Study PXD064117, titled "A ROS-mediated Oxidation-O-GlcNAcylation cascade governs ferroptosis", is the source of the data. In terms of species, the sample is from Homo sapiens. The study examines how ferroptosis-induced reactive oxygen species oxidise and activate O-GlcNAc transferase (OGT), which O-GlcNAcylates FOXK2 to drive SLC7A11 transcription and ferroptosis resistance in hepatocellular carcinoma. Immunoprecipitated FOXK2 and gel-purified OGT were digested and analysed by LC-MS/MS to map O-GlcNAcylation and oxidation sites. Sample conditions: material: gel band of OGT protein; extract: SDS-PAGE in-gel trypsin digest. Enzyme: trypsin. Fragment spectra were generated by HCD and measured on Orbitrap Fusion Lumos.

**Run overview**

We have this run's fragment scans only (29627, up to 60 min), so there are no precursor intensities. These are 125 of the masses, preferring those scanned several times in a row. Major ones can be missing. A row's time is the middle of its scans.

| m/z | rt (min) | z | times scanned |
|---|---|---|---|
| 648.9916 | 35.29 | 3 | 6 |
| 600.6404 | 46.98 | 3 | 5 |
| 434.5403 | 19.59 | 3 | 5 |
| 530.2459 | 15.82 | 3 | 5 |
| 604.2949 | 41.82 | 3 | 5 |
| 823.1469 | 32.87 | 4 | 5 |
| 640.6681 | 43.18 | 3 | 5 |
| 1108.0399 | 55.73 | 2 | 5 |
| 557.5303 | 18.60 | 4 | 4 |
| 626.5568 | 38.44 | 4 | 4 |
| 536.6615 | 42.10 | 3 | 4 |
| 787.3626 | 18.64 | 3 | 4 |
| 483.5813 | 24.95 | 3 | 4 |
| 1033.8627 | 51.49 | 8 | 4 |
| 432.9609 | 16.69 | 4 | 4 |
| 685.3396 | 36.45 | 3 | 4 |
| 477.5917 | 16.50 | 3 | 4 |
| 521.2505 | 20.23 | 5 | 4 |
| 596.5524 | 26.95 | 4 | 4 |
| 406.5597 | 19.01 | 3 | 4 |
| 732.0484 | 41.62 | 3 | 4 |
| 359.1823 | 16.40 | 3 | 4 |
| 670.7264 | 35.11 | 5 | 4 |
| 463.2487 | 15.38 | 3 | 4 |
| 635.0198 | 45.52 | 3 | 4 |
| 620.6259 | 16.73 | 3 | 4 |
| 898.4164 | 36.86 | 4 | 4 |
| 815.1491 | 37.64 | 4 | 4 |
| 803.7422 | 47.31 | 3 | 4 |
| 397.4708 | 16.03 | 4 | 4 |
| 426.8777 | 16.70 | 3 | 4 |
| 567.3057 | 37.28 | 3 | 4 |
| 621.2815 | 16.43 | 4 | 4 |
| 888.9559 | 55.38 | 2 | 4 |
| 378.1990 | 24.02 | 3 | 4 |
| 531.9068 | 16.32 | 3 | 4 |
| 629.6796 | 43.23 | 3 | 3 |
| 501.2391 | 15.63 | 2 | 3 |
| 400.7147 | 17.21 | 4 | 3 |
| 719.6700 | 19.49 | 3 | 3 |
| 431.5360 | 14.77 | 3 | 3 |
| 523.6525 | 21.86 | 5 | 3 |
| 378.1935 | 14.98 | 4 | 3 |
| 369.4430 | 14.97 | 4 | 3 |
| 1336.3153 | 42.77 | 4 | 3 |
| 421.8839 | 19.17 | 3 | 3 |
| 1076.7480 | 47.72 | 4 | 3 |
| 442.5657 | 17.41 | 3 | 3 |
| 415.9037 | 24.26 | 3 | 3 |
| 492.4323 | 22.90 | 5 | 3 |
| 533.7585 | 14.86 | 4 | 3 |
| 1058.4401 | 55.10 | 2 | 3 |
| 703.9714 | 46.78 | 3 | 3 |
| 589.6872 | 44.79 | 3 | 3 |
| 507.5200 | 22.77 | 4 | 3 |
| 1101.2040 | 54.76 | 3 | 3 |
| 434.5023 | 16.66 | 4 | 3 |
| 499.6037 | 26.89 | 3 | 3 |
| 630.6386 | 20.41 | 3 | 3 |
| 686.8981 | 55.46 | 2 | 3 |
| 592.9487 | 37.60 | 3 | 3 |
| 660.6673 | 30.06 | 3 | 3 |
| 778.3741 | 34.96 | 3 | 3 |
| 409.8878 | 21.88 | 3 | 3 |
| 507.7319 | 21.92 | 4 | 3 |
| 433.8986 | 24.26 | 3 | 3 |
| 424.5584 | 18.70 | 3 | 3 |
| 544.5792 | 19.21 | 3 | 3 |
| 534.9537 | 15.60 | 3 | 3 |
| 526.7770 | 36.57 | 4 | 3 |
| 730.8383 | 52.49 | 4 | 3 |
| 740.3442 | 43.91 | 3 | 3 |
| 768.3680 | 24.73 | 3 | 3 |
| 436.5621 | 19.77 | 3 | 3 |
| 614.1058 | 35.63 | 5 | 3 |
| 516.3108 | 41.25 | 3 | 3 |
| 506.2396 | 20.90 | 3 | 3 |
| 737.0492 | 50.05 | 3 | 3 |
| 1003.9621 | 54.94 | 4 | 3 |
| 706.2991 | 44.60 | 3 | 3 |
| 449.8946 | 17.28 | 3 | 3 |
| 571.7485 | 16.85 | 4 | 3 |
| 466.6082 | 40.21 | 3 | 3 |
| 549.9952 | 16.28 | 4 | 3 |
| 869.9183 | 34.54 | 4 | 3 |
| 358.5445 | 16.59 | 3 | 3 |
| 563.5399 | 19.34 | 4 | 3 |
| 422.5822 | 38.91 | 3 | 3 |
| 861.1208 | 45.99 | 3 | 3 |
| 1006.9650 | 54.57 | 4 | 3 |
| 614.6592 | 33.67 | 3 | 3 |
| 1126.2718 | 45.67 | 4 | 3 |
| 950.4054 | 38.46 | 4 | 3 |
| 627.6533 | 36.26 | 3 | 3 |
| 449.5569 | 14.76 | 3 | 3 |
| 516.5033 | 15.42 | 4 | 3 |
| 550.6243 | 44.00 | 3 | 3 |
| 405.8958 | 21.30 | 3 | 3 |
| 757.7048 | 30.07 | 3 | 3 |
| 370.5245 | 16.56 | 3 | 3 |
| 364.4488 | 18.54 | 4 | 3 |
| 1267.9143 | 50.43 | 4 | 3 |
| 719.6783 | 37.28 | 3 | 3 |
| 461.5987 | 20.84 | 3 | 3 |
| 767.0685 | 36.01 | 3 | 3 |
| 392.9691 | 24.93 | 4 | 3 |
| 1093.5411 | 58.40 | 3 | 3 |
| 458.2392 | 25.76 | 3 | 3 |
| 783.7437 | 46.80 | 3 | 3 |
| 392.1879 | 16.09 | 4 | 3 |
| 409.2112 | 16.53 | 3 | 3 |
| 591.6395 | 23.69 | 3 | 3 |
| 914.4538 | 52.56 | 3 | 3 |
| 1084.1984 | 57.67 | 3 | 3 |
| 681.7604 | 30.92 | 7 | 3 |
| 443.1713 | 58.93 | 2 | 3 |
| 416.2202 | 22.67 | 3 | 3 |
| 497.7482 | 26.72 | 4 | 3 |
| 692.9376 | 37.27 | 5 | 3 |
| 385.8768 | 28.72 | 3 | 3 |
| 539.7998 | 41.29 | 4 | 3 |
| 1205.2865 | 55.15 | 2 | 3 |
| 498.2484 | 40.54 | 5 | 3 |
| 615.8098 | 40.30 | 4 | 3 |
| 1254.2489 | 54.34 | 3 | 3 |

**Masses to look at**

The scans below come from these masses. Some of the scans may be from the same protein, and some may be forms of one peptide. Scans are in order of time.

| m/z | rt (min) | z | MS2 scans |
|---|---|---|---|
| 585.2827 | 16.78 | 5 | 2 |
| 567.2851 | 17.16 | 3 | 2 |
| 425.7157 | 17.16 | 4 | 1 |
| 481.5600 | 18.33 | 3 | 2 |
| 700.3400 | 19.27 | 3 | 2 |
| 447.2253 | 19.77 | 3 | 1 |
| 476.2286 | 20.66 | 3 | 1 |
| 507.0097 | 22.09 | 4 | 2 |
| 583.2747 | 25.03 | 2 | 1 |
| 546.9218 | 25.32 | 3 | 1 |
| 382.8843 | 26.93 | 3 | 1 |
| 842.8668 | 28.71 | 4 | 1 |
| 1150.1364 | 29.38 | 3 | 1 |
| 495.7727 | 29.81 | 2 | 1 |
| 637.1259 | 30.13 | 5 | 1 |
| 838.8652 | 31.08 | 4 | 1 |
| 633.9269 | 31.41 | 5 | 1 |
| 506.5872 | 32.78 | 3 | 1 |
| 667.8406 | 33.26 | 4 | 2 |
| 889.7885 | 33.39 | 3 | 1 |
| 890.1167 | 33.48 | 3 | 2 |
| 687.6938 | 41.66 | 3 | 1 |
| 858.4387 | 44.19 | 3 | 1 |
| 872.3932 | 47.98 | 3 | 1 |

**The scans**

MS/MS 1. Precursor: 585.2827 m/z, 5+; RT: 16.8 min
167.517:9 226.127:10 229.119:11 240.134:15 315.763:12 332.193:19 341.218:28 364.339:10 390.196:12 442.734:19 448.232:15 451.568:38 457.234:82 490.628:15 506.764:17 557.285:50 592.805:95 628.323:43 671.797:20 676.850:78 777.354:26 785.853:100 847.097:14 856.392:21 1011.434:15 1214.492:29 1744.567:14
Rank 1: VEKPGGQDKGSQEDDPAATQRPPSN[+0.9840]GGAK, probability 85% or something unlisted, probability 15%
Matched peaks: b15^2 at 785.853, y12^2 at 592.805, y14^2 at 676.850, y11^2 at 557.285, y13^2 at 628.323, y14^3 at 451.568, y17^2 at 856.392, y4 at 332.193, y9^2 at 442.734, y10^2 at 506.764, int PAA at 240.134, b2 at 229.119

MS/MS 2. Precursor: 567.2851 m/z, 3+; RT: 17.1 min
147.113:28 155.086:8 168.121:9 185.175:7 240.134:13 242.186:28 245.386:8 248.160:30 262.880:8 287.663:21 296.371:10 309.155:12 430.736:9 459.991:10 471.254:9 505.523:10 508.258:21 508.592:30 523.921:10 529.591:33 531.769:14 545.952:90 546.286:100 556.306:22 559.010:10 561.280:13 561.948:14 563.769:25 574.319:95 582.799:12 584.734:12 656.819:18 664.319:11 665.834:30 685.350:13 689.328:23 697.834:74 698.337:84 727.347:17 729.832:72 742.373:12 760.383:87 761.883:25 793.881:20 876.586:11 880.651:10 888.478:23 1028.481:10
Rank 1: LKM[+15.9949]M[+15.9949]FEKGEPTQTK, probability 99%
Matched peaks: precursor-CH4SO^3 iso1 at 546.286, y5 at 574.319, precursor-CH4SO^3 at 545.952, y7 at 760.383, y12-CH4SO^2 iso1 at 698.337, y12-CH4SO^2 at 697.834, y12^2 at 729.832, y13^3 at 529.591, y2 at 248.160, y1 at 147.113, b2 at 242.186, y13-CH4SO^2 at 761.883, b9^2 at 563.769, y8 at 888.478, y5-H2O at 556.306, y5^2 at 287.663, y13^2 at 793.881, y6-H2O at 685.350, precursor-H2O^3 at 561.280, y10^2 at 582.799, y7-H2O at 742.373

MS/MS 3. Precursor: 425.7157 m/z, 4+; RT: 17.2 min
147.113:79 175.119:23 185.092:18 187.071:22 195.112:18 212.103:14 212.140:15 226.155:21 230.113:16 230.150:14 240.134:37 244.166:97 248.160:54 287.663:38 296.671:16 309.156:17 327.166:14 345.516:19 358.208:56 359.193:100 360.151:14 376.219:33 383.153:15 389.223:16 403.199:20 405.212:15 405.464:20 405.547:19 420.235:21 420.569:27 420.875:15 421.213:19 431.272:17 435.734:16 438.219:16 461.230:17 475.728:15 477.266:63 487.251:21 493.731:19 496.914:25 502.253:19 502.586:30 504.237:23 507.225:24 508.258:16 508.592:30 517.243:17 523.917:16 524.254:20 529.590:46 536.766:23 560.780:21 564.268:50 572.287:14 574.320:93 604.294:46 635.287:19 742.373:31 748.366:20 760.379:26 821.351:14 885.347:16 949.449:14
Same neutral mass as scan 2, in a different charge state and at about the same time. The peaks in common include scan 2's y1, y2, y5, y5^2, y7 and y13^3.
Rank 1: LKM[+15.9949]M[+15.9949]FEKGEPTQTK, probability 99%
Matched peaks: y3-NH3 at 359.193, y5 at 574.320, y1 at 147.113, y4 at 477.266, y3-H2O at 358.208, y2 at 248.160, y13^3 at 529.590, y5^2 at 287.663, y3 at 376.219, y7-H2O at 742.373, y7 at 760.379, b6-CH4SO at 748.366, precursor-H2O^4 at 421.213, b3^2 at 195.112, int PTQ-H2O at 309.156, b3 at 389.223, y8-H2O^2 at 435.734, int FEK at 405.212, int PTQ at 327.166, y2-H2O at 230.150

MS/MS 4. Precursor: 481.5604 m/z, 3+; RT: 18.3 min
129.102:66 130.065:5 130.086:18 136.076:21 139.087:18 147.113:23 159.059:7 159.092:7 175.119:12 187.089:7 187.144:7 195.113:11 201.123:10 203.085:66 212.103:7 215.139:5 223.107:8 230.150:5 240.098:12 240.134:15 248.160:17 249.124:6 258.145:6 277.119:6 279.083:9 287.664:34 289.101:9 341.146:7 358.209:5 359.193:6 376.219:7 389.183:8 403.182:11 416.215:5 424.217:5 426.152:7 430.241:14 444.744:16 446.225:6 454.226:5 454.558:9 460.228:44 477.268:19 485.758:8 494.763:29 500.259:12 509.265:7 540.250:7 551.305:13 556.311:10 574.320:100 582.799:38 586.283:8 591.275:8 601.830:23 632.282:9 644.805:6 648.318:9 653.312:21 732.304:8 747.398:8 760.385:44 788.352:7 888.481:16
Compared with scan 2, the neutral mass is about 257.17 Da lighter. Shared peaks include that scan's y1, y2, y5, y5^2, y7, y8 and y10^2.
Rank 1: M[+15.9949]MFEKGEPTQTK, probability 90% or MM[+15.9949]FEKGEPTQTK, probability 10%
The site of the modification is ambiguous.
Matched peaks for the first candidate: y5 at 574.320, y1-H2O at 129.102, precursor-CH4SO^3 at 460.228, y7 at 760.385, y10^2 at 582.799, y5^2 at 287.664, y1 at 147.113, y4 at 477.268, y1-NH3 at 130.086, y2 at 248.160, y8 at 888.481, y8^2 at 444.744, int EK-H2O at 240.134, y9-H2O^2 at 500.259, y5-H2O at 556.311, y11^2 at 648.318, b2 at 279.083, y9^2 at 509.265, y3 at 376.219, b3 at 426.152, int FE-CO at 249.124, int FE at 277.119, int EK at 258.145, y3-NH3 at 359.193, y2-H2O at 230.150, y3-H2O at 358.209

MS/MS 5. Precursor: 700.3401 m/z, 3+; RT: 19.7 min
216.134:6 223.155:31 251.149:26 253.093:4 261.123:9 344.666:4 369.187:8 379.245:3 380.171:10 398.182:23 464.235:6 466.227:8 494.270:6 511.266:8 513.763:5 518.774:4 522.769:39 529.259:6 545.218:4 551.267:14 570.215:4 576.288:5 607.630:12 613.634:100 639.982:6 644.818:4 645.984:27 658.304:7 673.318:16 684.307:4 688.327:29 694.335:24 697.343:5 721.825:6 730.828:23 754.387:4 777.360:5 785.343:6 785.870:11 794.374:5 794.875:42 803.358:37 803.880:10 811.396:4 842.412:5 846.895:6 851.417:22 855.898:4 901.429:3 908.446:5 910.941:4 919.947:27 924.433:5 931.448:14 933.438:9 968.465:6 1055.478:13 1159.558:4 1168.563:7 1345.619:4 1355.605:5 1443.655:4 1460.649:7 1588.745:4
Rank 1: YPHIKDGEDLKDHSTESK, probability 99%
Matched peaks: y16^3 at 613.634, y14^2 at 794.875, y9^2 at 522.769, y7 at 803.358, int HI-CO at 223.155, y6 at 688.327, y17^3 at 645.984, y16^2 at 919.947, int HI at 251.149, precursor-H2O^3 at 694.335, b3 at 398.182, y13^2 at 730.828, y15^2 at 851.417, y12^2 at 673.318, y5 at 551.267, y8 at 931.448, b9 at 1055.478, y14-H2O^2 at 785.870, b3-H2O at 380.171, b16^2 at 933.438, b2 at 261.123, b4 at 511.266, y8^2 at 466.227, b6-NH3^2 at 369.187, y13 at 1460.649, b10 at 1168.563, y17^2 at 968.465, y13-H2O^2 at 721.825, y7-H2O at 785.343, y2-H2O at 216.134, y4 at 464.235, int HIKD at 494.270, y15-H2O^2 at 842.412, b12-H2O^2 at 697.343, b16-H2O^2 at 924.433, y9-H2O^2 at 513.763, y10 at 1159.558, y14 at 1588.745, y16-H2O^2 at 910.941, y12 at 1345.619, y6^2 at 344.666, b6 at 754.387, int DH at 253.093, int HIK at 379.245

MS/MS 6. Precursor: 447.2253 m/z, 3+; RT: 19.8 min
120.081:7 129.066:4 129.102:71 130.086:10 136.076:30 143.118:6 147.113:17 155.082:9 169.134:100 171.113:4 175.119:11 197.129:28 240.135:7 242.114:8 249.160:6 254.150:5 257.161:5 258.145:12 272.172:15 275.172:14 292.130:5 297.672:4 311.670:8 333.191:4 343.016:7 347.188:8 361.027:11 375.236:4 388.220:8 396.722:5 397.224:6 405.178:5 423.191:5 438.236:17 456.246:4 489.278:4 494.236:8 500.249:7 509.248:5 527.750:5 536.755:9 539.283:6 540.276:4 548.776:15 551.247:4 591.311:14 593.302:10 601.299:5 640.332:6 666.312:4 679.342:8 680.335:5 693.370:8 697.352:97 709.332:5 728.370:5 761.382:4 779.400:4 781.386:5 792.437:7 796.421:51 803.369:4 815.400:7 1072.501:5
Rank 1: PGLGAESHTDSLR, probability 90%
Matched peaks: y5 at 591.311, y1 at 175.119, y11^2 at 593.302, y10^2 at 536.755, b2 at 155.082, y7 at 815.400, y10 at 1072.501, y10-H2O^2 at 527.750, y6 at 728.370, y3 at 375.236

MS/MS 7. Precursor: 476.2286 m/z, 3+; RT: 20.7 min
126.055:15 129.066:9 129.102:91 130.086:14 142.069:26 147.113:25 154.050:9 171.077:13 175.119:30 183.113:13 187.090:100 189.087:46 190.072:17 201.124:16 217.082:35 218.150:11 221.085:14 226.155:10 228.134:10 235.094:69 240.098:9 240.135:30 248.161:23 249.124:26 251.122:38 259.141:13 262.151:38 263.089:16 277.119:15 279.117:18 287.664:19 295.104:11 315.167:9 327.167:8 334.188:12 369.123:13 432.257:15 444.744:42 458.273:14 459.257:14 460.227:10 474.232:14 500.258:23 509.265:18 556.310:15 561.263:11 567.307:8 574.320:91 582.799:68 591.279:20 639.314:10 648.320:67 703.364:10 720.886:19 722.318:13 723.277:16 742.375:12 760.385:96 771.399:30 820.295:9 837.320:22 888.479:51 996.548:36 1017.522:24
Compared with scan 4, this peptide measures about 16.00 Da lighter. Recurring here: that scan's y5, y5^2, y7, y8, y8^2, y9^2, y10^2 and y11^2. Moved by the same mass: that scan's b2 to 263.089.
Rank 1: MMFEKGEPTQTK, probability 99%
Matched peaks: y7 at 760.385, y1-H2O at 129.102, y5 at 574.320, a2 at 235.094, y10^2 at 582.799, y11^2 at 648.320, y8 at 888.479, y8^2 at 444.744, int MF-CO at 251.122, int FE-CO at 249.124, y1 at 147.113, y9 at 1017.522, y2 at 248.161, y9-H2O^2 at 500.258, y5^2 at 287.664, int MF at 279.117, y9^2 at 509.265, b2 at 263.089, int FE at 277.119, y5-H2O at 556.310, y4-H2O at 459.257, y1-NH3 at 130.086, y7-H2O at 742.375, y11-H2O^2 at 639.314, y6 at 703.364, int EKG at 315.167, int PTQ at 327.167

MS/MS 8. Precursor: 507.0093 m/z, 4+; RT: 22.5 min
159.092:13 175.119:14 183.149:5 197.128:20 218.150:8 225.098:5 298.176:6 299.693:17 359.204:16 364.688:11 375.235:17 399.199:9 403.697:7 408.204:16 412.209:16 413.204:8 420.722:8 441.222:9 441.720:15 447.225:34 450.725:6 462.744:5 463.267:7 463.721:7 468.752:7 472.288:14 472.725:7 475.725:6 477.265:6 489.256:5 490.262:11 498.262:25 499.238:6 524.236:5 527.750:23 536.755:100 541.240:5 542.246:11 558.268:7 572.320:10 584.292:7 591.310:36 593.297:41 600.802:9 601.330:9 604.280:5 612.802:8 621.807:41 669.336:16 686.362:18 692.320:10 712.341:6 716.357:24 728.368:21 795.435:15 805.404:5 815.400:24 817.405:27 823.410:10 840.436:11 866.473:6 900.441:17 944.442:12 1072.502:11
Relative to scan 6, the neutral mass is about 685.35 Da heavier. Shared peaks include that scan's y1, y3, y5, y6, y7, y10, y10^2 and y11^2. Shifted by that mass: scan 6's b2 to 840.436 (b7 here).
Rank 1: KKWENPGLGAESHTDSLR, probability 99%
Matched peaks: y10^2 at 536.755, y11^2 at 593.297, y12^2 at 621.807, y5 at 591.310, y13^3 at 447.225, y7 at 815.400, y10-H2O^2 at 527.750, y6 at 728.368, b5 at 686.362, y3 at 375.235, y7^2 at 408.204, b5-NH3 at 669.336, b7-NH3^2 at 412.209, y1 at 175.119, imm W at 159.092, y8 at 944.442, y6^2 at 364.688, y10 at 1072.502, b7 at 840.436, y4 at 490.262, b4 at 572.320, b7-NH3 at 823.410, y7-H2O^2 at 399.199, y12-H2O^2 at 612.802, b7^2 at 420.722, int KWEN at 558.268, y11-H2O^2 at 584.292, y8^2 at 472.725, y8-H2O^2 at 463.721, b8-NH3^2 at 468.752, b8^2 at 477.265, y9-H2O^2 at 499.238, int SH at 225.098

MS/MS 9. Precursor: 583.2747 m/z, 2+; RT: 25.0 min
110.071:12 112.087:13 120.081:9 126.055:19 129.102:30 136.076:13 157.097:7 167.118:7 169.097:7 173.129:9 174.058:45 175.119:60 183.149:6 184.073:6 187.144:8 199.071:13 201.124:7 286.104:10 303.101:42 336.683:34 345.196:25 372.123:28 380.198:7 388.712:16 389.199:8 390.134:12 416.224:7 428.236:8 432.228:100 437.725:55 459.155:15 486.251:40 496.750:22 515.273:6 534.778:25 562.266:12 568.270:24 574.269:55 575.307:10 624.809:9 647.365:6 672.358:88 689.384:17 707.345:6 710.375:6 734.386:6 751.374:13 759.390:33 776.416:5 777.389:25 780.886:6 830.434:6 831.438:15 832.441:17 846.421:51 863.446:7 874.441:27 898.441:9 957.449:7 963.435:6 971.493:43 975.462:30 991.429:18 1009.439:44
Rank 1: [+42.0106]-MESSPFNRR, probability 99%
Matched peaks: y7^2 at 432.228, y5-NH3 at 672.358, y1 at 175.119, precursor-H2O^2 at 574.269, y7-NH3 at 846.421, b1 at 174.058, b2 at 303.101, y5-NH3^2 at 336.683, y6-NH3 at 759.390, y8-NH3 at 975.462, b3-H2O at 372.123, y5^2 at 345.196, y8^2 at 496.750, b8 at 991.429, y5 at 689.384, y6^2 at 388.712, b4-H2O at 459.155, imm R-NH3 at 112.087, b3 at 390.134, y4-NH3 at 575.307, imm F at 120.081, y3-NH3 at 428.236, y7 at 863.446, y6-NH3^2 at 380.198, a8 at 963.435, int PFNR at 515.273, y6 at 776.416

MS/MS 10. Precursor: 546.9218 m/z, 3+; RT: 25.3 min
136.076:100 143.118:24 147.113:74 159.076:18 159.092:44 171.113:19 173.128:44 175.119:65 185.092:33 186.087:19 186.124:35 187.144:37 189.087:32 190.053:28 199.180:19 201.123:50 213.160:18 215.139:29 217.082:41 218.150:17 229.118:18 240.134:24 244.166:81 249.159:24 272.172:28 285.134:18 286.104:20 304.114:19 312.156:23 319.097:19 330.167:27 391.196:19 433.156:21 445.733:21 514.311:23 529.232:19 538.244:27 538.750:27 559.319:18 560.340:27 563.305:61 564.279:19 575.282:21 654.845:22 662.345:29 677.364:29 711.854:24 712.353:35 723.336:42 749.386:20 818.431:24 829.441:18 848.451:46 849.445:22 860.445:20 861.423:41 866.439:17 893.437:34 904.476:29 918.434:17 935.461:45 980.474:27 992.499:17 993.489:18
Rank 1: SESWSEELQPGHPR, probability 90%
Matched peaks: y1 at 175.119, y5 at 563.305, imm W at 159.092, b2 at 217.082, a2 at 189.087, y2 at 272.172, y10^2 at 575.282, b3-H2O at 286.104, b3 at 304.114

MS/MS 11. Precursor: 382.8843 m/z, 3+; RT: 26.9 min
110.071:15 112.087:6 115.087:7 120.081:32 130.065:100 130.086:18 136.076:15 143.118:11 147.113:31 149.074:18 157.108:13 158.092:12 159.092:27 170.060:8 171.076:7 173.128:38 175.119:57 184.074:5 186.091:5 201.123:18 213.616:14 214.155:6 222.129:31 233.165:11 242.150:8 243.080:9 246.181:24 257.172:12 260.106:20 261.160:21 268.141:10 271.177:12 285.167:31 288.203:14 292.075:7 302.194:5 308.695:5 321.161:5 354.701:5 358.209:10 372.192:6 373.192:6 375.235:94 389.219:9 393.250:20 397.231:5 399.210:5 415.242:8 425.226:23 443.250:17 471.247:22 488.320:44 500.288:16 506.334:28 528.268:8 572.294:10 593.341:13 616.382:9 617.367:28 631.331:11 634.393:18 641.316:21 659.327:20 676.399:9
Rank 1: RQWTSLSLR, probability 99%
Matched peaks: y3 at 375.235, y1 at 175.119, y4 at 488.320, b2 at 285.167, imm W at 159.092, b3 at 471.247, b5-H2O at 641.316, b5 at 659.327, a3 at 443.250, y2 at 288.203, y1-H2O at 157.108, y2-NH3 at 271.177, y1-NH3 at 158.092, a2 at 257.172, a5 at 631.331, b2-NH3 at 268.141, y3-NH3 at 358.209, b4 at 572.294, y6 at 676.399, imm R-NH3 at 112.087, b5-H2O^2 at 321.161

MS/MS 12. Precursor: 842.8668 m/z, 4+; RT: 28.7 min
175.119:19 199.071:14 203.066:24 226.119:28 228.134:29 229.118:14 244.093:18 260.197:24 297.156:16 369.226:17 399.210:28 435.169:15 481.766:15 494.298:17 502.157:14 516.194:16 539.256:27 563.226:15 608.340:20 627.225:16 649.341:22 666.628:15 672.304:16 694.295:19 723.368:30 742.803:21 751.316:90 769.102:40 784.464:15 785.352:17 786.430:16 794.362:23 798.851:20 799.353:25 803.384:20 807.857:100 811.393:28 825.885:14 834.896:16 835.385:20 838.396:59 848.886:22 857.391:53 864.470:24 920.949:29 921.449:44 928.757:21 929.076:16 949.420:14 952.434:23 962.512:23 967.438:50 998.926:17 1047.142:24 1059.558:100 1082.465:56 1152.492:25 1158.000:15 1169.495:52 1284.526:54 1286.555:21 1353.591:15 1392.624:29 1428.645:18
Rank 1: SKEGHSLEM[+15.9949]ENENLVENGADSDEDDNSFLK, probability 90%
Matched peaks: b14^2 at 807.857, b13^2 at 751.316, y7 at 838.396, y9 at 1082.465, y11 at 1284.526, b15^2 at 857.391, y10 at 1169.495, y8 at 967.438, y6 at 723.368, int NL at 228.134, b5 at 539.256, b14-H2O^2 iso1 at 799.353, y2 at 260.197, int DS at 203.066, b15-NH3^2 at 848.886, b13-NH3^2 at 742.803, y5 at 608.340, b14-H2O^2 at 798.851, b12^2 at 694.295, int EN at 244.093, y4 at 494.298, b18-NH3^2 at 998.926, y8-H2O at 949.420, int VE at 229.118

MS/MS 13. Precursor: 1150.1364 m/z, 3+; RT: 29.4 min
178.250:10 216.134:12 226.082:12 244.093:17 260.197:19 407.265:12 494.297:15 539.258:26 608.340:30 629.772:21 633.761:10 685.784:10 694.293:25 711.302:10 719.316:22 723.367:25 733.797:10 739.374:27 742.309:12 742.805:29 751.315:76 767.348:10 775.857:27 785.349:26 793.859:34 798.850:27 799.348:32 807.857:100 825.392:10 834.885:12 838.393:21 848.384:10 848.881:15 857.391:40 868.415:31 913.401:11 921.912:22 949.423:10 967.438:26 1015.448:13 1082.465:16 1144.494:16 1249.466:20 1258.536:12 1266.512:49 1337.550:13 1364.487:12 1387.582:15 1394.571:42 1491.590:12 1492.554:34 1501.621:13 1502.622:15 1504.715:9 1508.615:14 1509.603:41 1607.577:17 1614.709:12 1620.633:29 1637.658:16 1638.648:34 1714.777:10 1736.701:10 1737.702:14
Compared with scan 12, the neutral mass is about 79.95 Da heavier. The peaks in common include that scan's b15^2, y2, y4, y5, y6, y7, y8 and y9. Moved by the same mass: scan 12's y10 to 1249.466, y11 to 1364.487.
Rank 1: SKEGHSLEM[+15.9949]ENENLVENGADS[+79.9663]DEDDNSFLK, probability 99%
Matched peaks: b14^2 at 807.857, b13^2 at 751.315, y11-H3PO4 at 1266.512, y13-H3PO4 at 1394.571, b15^2 at 857.391, y13 at 1492.554, b14-NH3^2 at 799.348, b8 at 868.415, y5 at 608.340, b13-NH3^2 at 742.805, b14-H2O^2 at 798.850, b7 at 739.374, y8 at 967.438, b5 at 539.258, y6 at 723.367, b12^2 at 694.293, b16^2 at 921.912, y7 at 838.393, b11^2 at 629.772, y10 at 1249.466, y2 at 260.197, int EN at 244.093, y9 at 1082.465, y15-H3PO4 at 1637.658, b10 at 1144.494, b15-NH3^2 at 848.881, b13 iso1 at 1502.622, b12 at 1387.582, y4 at 494.297, y14-H3PO4 at 1508.615, b9 at 1015.448, y12-H3PO4 at 1337.550, b13 at 1501.621, b11 at 1258.536, b13-H2O^2 at 742.309, b2 at 216.134, b14 at 1614.709, y3 at 407.265, y11 at 1364.487, int EN-H2O at 226.082, b16-NH3^2 at 913.401, b15-H2O^2 at 848.384, y11-H3PO4^2 at 633.761, b12-NH3^2 at 685.784, y8-H2O at 949.423

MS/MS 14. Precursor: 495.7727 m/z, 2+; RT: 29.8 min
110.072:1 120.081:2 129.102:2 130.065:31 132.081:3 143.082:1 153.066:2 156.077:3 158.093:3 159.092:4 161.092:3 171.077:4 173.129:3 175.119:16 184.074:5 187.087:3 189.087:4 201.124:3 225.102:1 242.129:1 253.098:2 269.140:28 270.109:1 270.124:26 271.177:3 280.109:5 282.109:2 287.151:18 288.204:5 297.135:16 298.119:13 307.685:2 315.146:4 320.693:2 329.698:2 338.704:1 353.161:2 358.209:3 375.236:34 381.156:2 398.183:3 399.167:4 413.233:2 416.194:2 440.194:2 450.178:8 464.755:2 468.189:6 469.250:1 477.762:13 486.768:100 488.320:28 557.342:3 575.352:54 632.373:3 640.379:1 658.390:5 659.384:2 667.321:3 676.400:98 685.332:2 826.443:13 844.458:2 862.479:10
Against scan 11, the neutral mass is about 156.10 Da lighter. Shared peaks include scan 11's y1, y2, y3, y4 and y6. Shifted by that mass: scan 11's b3 to 315.146 (b2 here), b4 to 416.194 (b3 here).
Rank 1: QWTSLSLR, probability 99%
Matched peaks: precursor-H2O^2 at 486.768, y6 at 676.400, y5 at 575.352, y3 at 375.236, y4 at 488.320, a2 at 287.151, y1 at 175.119, b2-H2O at 297.135, b2-NH3 at 298.119, y7 at 862.479, y2 at 288.204, y6-H2O at 658.390, b3-NH3 at 399.167, b2 at 315.146, imm W at 159.092, int TS at 189.087, int TS-H2O at 171.077, int TS-CO at 161.092, y3-NH3 at 358.209, b3-H2O at 398.183, y1-NH3 at 158.093, int SL at 201.124, int SL-CO at 173.129, y5-H2O at 557.342, y2-NH3 at 271.177, b6-H2O at 685.332, y6-H2O^2 at 329.698, b3 at 416.194, y6^2 at 338.704

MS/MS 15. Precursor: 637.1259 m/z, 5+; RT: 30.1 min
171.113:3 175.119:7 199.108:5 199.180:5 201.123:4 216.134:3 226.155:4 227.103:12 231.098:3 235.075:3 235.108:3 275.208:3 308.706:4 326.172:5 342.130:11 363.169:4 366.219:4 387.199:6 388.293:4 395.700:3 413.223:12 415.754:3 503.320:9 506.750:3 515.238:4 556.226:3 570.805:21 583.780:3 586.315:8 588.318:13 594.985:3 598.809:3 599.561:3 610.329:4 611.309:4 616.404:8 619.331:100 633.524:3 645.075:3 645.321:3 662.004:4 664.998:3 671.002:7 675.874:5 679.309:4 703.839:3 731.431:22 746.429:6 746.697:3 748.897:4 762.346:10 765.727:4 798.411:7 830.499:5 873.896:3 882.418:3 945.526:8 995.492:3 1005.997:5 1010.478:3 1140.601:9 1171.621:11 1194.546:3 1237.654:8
Rank 1: M[+15.9949]SKPKW[+15.9949]PPEDEISKPEVPEDVDLDLKK, probability 70% or something unlisted, probability 30%
Matched peaks: y6 at 731.431, b5 at 588.318, y10 at 1171.621, int PED at 342.130, y4 at 503.320, y5 at 616.404, y8 at 945.526, y10^2 at 586.315, b17^3 at 671.002, b17^2 at 1005.997, int PEV at 326.172, y7 at 830.499, b3 at 363.169, y3 at 388.293, y13^2 at 748.897, b11^2 at 679.309, y5^2 at 308.706, y6^2 at 366.219, y20^3 at 765.727, b6^2 at 395.700, y2 at 275.208, y7^2 at 415.754, b2 at 235.075, precursor-H2O^5 at 633.524, int PEDVD at 556.226

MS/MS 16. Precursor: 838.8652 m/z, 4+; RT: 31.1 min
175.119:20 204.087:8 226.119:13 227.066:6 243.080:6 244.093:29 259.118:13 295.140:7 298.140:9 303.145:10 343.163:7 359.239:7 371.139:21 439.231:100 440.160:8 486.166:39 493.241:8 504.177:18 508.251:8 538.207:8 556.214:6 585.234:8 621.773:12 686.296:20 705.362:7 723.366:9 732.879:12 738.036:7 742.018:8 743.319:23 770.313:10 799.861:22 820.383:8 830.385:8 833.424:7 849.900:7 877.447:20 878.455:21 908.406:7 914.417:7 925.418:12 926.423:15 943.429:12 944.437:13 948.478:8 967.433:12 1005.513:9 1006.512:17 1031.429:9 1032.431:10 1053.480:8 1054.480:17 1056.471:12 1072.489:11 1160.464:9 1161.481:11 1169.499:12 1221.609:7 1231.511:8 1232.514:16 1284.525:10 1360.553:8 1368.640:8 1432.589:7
Compared with scan 12, this peptide measures about 16.01 Da lighter. The peaks in common include scan 12's y6, y8, y10 and y11. Shifted by that mass, divided by the ion's charge: scan 12's b12^2 to 686.296, b13^2 to 743.319, b14^2 to 799.861.
Rank 1: SKEGHSLEMENENLVENGADSDEDDNSFLK, probability 90%
Matched peaks: b13^2 at 743.319, b14^2 at 799.861, b12^2 at 686.296, y8 at 967.433, y10 at 1169.499, b11^2 at 621.773, y17-H2O^2 at 925.418, y11 at 1284.525, y6 at 723.366, y7-H2O at 820.383, y6-H2O at 705.362

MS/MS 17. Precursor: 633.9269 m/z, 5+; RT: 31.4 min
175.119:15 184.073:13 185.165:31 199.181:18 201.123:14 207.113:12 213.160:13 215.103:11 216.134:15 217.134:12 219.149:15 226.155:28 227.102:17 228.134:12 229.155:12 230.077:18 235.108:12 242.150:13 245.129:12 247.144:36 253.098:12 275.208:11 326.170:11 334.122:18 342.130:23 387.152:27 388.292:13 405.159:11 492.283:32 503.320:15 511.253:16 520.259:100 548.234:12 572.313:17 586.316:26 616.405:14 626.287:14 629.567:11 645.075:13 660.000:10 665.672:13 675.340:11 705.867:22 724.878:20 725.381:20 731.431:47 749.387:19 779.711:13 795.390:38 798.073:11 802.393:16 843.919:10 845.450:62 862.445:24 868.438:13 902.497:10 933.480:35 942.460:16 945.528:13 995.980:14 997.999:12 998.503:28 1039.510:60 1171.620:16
Rank 1: M[+15.9949]SKPKWPPEDEISKPEVPEDVDLDLKK, probability 90%
Matched peaks: y6 at 731.431, b17^2 iso1 at 998.503, y10^2 at 586.316, y10 at 1171.620, y4 at 503.320, y5 at 616.405, y8 at 945.528, y3 at 388.292, b17^3 at 665.672, b17^2 at 997.999, y2 at 275.208, y21^3 at 798.073

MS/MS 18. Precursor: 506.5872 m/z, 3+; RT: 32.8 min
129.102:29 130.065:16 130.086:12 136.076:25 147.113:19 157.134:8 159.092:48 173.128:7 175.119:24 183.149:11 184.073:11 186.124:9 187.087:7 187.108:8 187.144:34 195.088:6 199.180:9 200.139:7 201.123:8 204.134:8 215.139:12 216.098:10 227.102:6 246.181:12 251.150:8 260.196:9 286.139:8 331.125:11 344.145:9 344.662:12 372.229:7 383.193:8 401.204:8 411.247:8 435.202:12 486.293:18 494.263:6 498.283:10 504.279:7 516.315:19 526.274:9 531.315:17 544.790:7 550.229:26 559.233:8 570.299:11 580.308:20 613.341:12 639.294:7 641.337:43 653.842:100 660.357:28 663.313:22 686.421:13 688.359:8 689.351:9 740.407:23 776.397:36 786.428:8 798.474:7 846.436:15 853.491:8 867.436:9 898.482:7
Rank 1: SQDVELWEGEVVK, probability 99%
Matched peaks: imm W at 159.092, y1-H2O at 129.102, y6 at 660.357, y1 at 147.113, y5 at 531.315, y7 at 846.436, y1-NH3 at 130.086, y2 at 246.181, b3 at 331.125, b2 at 216.098, int DVE at 344.145, b5 at 559.233, int GEV at 286.139, y9^2 at 544.790, y3^2 at 173.128
Probable co-eluting peptide: ARDINAVLIDMER, charge 3, m/z 505.94; its peaks: y1 at 175.119, y3 at 435.202, y4 at 550.229, b5 at 570.299, b6 at 641.337, y5 at 663.313, b7 at 740.407, y6 at 776.397, b8 at 853.491

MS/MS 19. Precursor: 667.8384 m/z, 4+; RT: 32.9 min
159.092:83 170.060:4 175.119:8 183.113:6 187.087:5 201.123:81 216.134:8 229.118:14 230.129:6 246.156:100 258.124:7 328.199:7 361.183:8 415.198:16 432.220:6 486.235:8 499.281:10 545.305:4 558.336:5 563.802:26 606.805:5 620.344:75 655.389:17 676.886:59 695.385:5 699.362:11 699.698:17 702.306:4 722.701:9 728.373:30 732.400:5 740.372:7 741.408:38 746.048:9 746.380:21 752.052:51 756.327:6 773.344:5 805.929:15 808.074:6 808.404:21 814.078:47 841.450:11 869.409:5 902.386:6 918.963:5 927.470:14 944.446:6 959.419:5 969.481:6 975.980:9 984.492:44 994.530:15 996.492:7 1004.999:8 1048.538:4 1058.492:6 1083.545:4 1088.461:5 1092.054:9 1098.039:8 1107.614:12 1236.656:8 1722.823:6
Rank 1: DLWASKNENEEILERPAQLAN[+0.9840]AR, probability 99%
Matched peaks: y2 at 246.156, imm W at 159.092, a2 at 201.123, y11^2 at 620.344, y12^2 at 676.886, y20^3 at 752.052, y21^3 at 814.078, y17^2 at 984.492, y13^2 at 741.408, y19^3 at 728.373, y10^2 at 563.802, b19^3 at 746.380, b21^3 at 808.404, y18^3 iso1 at 699.698, b3 at 415.198, y14^2 at 805.929, b2 at 229.118, y16^2 at 927.470, y18^3 at 699.362, y8 at 841.450, y9^2 at 499.281, y17-NH3^2 at 975.980, y19^2 at 1092.054, y1 at 175.119, int SK at 216.134, y3 at 361.183, b4 at 486.235, int WA at 258.124, b8 at 944.446, y4 at 432.220, int WA-CO at 230.129, b9 at 1058.492, y13-H2O^2 at 732.400, y16-NH3^2 at 918.963, y5 at 545.305, y18^2 at 1048.538, y19-NH3^2 at 1083.545

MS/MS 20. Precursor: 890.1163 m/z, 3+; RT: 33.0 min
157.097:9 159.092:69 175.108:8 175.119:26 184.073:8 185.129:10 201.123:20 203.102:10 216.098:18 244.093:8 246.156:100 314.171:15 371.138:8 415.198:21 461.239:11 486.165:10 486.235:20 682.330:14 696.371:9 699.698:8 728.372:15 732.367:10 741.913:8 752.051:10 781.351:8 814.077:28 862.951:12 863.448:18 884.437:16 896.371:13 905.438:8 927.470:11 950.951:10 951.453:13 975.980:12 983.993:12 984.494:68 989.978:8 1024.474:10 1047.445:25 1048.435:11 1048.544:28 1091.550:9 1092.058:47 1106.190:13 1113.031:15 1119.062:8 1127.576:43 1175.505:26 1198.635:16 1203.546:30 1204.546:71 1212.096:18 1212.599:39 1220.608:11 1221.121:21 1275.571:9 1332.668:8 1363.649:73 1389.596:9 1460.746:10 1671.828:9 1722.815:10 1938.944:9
The same neutral mass as scan 19, at another charge and at about the same time. The peaks in common include that scan's y1, y2, y16^2, y17^2, y18^2, y19^2, y20^3 and y21^3.
Rank 1: DLWASKNENEEILERPAQLAN[+0.9840]AR, probability 90%
Matched peaks: y2 at 246.156, imm W at 159.092, y17^2 at 984.494, y19^2 at 1092.058, y20^2 at 1127.576, b21^2 iso1 at 1212.599, y21^3 at 814.077, y18^2 at 1048.544, y1 at 175.119, b3 at 415.198, b4 at 486.235, a2 at 201.123, b21^2 at 1212.096, y15^2 iso1 at 863.448, int NE-CO at 216.098, precursor-NH3^3 at 884.437, y17-NH3^2 at 975.980, y15^2 at 862.951, y16^2 at 927.470, y21^2 at 1220.608, y20^3 at 752.051, int LA at 185.129, b19^2 at 1119.062, int NE at 244.093, b17-NH3^2 at 989.978, b15-H2O^2 at 905.438

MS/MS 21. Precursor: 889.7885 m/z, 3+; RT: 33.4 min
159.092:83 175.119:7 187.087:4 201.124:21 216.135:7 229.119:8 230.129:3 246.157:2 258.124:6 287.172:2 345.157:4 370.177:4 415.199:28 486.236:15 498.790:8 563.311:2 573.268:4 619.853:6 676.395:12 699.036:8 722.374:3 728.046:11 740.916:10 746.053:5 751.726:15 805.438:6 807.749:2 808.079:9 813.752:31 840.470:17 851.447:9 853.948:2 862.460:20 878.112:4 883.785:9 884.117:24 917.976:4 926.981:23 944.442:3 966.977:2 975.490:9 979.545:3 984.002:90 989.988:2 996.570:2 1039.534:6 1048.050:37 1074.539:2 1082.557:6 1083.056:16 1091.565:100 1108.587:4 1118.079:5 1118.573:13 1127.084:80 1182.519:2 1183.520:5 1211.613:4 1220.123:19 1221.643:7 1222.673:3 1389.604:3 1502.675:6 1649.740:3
Compared with scan 19, the neutral mass is about 0.98 Da lighter. Shared peaks include that scan's b2, b3, b4, b8, y1 and y2. Moved by the same mass, divided by the ion's charge: that scan's y8 to 840.470, y9^2 to 498.790, y10^2 to 563.311, y11^2 to 619.853, y12^2 to 676.395.
Rank 1: DLWASKNENEEILERPAQLANAR, probability 99%
Matched peaks: y19^2 at 1091.565, y17^2 at 984.002, imm W at 159.092, y20^2 at 1127.084, y18^2 at 1048.050, y21^3 at 813.752, b3 at 415.199, precursor-NH3^3 at 884.117, y16^2 at 926.981, a2 at 201.124, y15^2 at 862.460, y21^2 at 1220.123, y8 at 840.470, y19-NH3^2 at 1083.056, b4 at 486.236, y20^3 at 751.726, y20-NH3^2 at 1118.573, y12^2 at 676.395, y13^2 at 740.916, y17-NH3^2 at 975.490, precursor-H2O^3 at 883.785, y22^3 at 851.447, b2 at 229.119, y9^2 at 498.790, int SK at 216.135, y1 at 175.119, y19-H2O^2 at 1082.557, y18-NH3^2 at 1039.534, y11^2 at 619.853, y14^2 at 805.438, int WA at 258.124, y20-H2O^2 at 1118.079, y16-H2O^2 at 917.976, b5 at 573.268, b21^2 at 1211.613, int WAS at 345.157, y10-NH3 at 1108.587, int WA-CO at 230.129, y9-NH3 at 979.545, b8 at 944.442, y15-NH3^2 at 853.948, y10^2 at 563.311, int ASK at 287.172, y9 at 996.570, y2 at 246.157, b17-NH3^2 at 989.988

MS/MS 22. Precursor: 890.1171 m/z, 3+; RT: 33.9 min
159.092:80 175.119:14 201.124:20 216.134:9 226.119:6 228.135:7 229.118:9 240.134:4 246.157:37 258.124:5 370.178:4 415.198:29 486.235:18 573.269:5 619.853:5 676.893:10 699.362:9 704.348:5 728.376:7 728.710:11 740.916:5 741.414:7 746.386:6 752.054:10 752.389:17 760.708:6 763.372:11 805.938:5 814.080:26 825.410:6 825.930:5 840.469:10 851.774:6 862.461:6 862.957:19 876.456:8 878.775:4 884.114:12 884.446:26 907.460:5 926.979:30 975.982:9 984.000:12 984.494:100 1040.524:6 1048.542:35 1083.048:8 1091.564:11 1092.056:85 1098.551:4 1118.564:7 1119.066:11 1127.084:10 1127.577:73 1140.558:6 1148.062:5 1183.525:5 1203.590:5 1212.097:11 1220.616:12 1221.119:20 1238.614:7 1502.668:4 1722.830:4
The same precursor as scan 20. A modification may sit on another residue here, which would move the fragments between the two sites. Recurring here: that scan's y2, y17^2, y18^2, y19^2, y20^2, y20^3, y21^2 and y21^3.
Rank 1: DLWASKN[+0.9840]ENEEILERPAQLANAR, probability 85% or DLWASKNENEEILERPAQLAN[+0.9840]AR, probability 10%
The site of the modification is ambiguous.
Matched peaks for the first candidate: y17^2 at 984.494, y19^2 at 1092.056, imm W at 159.092, y20^2 at 1127.577, y2 at 246.157, y18^2 at 1048.542, y16^2 at 926.979, b3 at 415.198, precursor-NH3^3 at 884.446, y21^3 at 814.080, y21^2 iso1 at 1221.119, a2 at 201.124, b4 at 486.235, y20^3 iso1 at 752.389, y1 at 175.119, precursor-H2O^3 at 884.114, y21^2 at 1220.616, y20-NH3^2 at 1119.066, b21^2 at 1212.097, y20^3 at 752.054, y8 at 840.469, y17-NH3^2 at 975.982, int SK at 216.134, b2 at 229.118, y19-H2O^2 at 1083.048, y20-H2O^2 at 1118.564, b22-H2O^2 at 1238.614, y13^2 iso1 at 741.414, y22^3 at 851.774, y15^2 at 862.461, y11^2 at 619.853, y13^2 at 740.916, int WA at 258.124, b5 at 573.269, b21-NH3^2 at 1203.590

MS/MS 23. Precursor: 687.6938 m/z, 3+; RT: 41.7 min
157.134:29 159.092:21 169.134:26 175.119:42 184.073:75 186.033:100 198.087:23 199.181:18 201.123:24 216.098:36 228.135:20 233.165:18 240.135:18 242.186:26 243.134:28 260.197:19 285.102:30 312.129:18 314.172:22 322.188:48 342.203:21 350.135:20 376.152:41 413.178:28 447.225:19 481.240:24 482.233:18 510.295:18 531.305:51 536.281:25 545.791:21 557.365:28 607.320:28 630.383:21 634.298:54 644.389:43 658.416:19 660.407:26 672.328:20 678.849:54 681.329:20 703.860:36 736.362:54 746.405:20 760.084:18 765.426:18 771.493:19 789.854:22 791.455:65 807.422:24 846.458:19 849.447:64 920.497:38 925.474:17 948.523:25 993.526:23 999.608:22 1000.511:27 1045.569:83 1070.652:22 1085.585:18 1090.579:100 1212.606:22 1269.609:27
Rank 1: KIPNSNPPEYEFLWGLR picked at isotope +1, probability 99%
Matched peaks: y6 at 791.455, y4 at 531.305, y5 at 644.389, y1 at 175.119, y7 at 920.497, y11^2 at 703.860, b11 at 1269.609, b2 at 242.186, y9 at 1212.606, imm W at 159.092

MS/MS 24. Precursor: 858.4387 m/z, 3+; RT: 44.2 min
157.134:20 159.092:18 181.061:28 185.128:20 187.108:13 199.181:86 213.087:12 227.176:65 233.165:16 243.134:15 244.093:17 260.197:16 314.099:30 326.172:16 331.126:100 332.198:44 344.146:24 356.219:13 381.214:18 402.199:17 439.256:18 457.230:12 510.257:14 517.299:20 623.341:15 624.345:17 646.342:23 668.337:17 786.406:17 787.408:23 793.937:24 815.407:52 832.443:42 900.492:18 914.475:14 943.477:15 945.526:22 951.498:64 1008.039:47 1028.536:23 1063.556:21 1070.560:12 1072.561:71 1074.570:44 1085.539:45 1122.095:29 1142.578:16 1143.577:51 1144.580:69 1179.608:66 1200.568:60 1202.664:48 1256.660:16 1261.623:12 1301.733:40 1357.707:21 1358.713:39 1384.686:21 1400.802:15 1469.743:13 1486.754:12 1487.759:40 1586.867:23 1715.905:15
Against scan 18, this peptide measures about 1055.55 Da heavier. Recurring here: that scan's b3. Shifted by that mass, divided by the ion's charge: scan 18's y1 to 1202.664 (y10 here), y2 to 1301.733 (y11 here), y5 to 1586.867 (y14 here), y6 to 1715.905 (y15 here), y9^2 to 1072.561 (y18^2 here).
Rank 1: SQDVELWEGEVVKELSVEEQIK, probability 99%
Matched peaks: b3 at 331.126, y18^2 at 1072.561, y20^2 at 1179.608, y16^2 at 951.498, y10 at 1202.664, y17^2 at 1008.039, y9 at 1074.570, y7 at 832.443, y11 at 1301.733, b3-NH3 at 314.099, y19^2 at 1122.095, y14^2 at 793.937, int DVE at 344.146, y14 at 1586.867, y5 at 646.342, y8 at 945.526, y18-H2O^2 at 1063.556, y4 at 517.299, imm W at 159.092, int QD at 244.093, y2 at 260.197, y15 at 1715.905, y12 at 1400.802, int EL at 243.134, int SV at 187.108, int DVEL at 457.230

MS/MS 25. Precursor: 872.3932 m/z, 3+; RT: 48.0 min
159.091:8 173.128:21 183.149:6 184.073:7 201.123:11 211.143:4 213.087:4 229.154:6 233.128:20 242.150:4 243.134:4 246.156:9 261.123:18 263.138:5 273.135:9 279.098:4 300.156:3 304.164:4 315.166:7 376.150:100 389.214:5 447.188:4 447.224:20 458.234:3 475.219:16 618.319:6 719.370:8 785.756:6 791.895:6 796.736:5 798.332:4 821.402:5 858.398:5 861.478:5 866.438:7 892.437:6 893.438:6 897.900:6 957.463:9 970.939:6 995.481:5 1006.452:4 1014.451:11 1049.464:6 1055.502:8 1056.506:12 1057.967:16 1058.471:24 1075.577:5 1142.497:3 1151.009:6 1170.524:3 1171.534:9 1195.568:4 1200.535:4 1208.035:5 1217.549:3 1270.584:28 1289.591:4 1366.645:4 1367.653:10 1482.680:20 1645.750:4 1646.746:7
Rank 1: SLNWSSFVDNTFAEEFTTQNQK plus a sodium ion in place of a proton (+21.982 Da), site not determined, probability 90%
Matched peaks: b9 at 1058.471, a2 at 173.128, y18^2 at 1057.967, y17^2 at 1014.451, b2 at 201.123, imm W at 159.091, y6 at 719.370, b3 at 315.166, y7 at 866.438, y5 at 618.319, y19^2 at 1151.009, y18-NH3^2 at 1049.464, y16^2 at 970.939, y8 at 995.481, y3 at 389.214, y20^2 at 1208.035, y10 at 1195.568, y19-NH3^2 at 1142.497

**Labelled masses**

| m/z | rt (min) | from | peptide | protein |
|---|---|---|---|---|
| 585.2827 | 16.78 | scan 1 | VEKPGGQDKGSQEDDPAATQRPPSN[+0.9840]GGAK | TCF20 |
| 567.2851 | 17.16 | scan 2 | LKM[+15.9949]M[+15.9949]FEKGEPTQTK | LIMA1 |
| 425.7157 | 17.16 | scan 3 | LKM[+15.9949]M[+15.9949]FEKGEPTQTK | LIMA1 |
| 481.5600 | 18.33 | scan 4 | M[+15.9949]MFEKGEPTQTK (site uncertain) | LIMA1 |
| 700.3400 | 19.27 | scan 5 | YPHIKDGEDLKDHSTESK | LIMA1 |
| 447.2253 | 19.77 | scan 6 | PGLGAESHTDSLR | LIMA1 |
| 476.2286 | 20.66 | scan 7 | MMFEKGEPTQTK | LIMA1 |
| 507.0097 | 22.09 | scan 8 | KKWENPGLGAESHTDSLR | LIMA1 |
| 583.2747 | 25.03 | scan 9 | [+42.0106]-MESSPFNRR | LIMA1 |
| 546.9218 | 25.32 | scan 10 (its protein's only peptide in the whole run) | SESWSEELQPGHPR | JCAD (rests on one peptide) |
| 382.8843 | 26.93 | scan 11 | RQWTSLSLR | LIMA1 |
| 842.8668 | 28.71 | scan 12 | SKEGHSLEM[+15.9949]ENENLVENGADSDEDDNSFLK | LIMA1 |
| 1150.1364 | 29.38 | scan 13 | SKEGHSLEM[+15.9949]ENENLVENGADS[+79.9663]DEDDNSFLK | LIMA1 |
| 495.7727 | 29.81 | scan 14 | QWTSLSLR | LIMA1 |
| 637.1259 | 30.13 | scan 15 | M[+15.9949]SKPKW[+15.9949]PPEDEISKPEVPEDVDLDLKK (uncertain) | LIMA1, if the peptide is right |
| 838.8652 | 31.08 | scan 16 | SKEGHSLEMENENLVENGADSDEDDNSFLK | LIMA1 |
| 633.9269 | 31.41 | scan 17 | M[+15.9949]SKPKWPPEDEISKPEVPEDVDLDLKK | LIMA1 |
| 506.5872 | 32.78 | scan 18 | SQDVELWEGEVVK | LIMA1 |
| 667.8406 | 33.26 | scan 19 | DLWASKNENEEILERPAQLAN[+0.9840]AR | LIMA1 |
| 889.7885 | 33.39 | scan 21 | DLWASKNENEEILERPAQLANAR | LIMA1 |
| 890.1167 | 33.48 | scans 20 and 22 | DLWASKNENEEILERPAQLAN[+0.9840]AR | LIMA1 |
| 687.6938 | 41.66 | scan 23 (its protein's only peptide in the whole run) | KIPNSNPPEYEFLWGLR picked at isotope +1 | MAGED4 (rests on one peptide) |
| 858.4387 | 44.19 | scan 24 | SQDVELWEGEVVKELSVEEQIK | LIMA1 |
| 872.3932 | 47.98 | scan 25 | SLNWSSFVDNTFAEEFTTQNQK with a sodium ion in place of a proton (+21.982 Da) (unlocalised) | LIMA1 |

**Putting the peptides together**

- Scans 2, 3, 4, 5, 6, 7, 8, 9, 11, 12, 13, 14, 16, 17, 18, 19, 20, 21, 22, 24 and 25: 14 peptides of LIM domain and actin-binding protein 1 (LIMA1, Q9UHB6). These scans cover residues 1-17, 74-91, 142-159, 197-210, 463-485, 551-577, 666-695 and 704-747 of its 759 residues. Scan 15 may belong here too.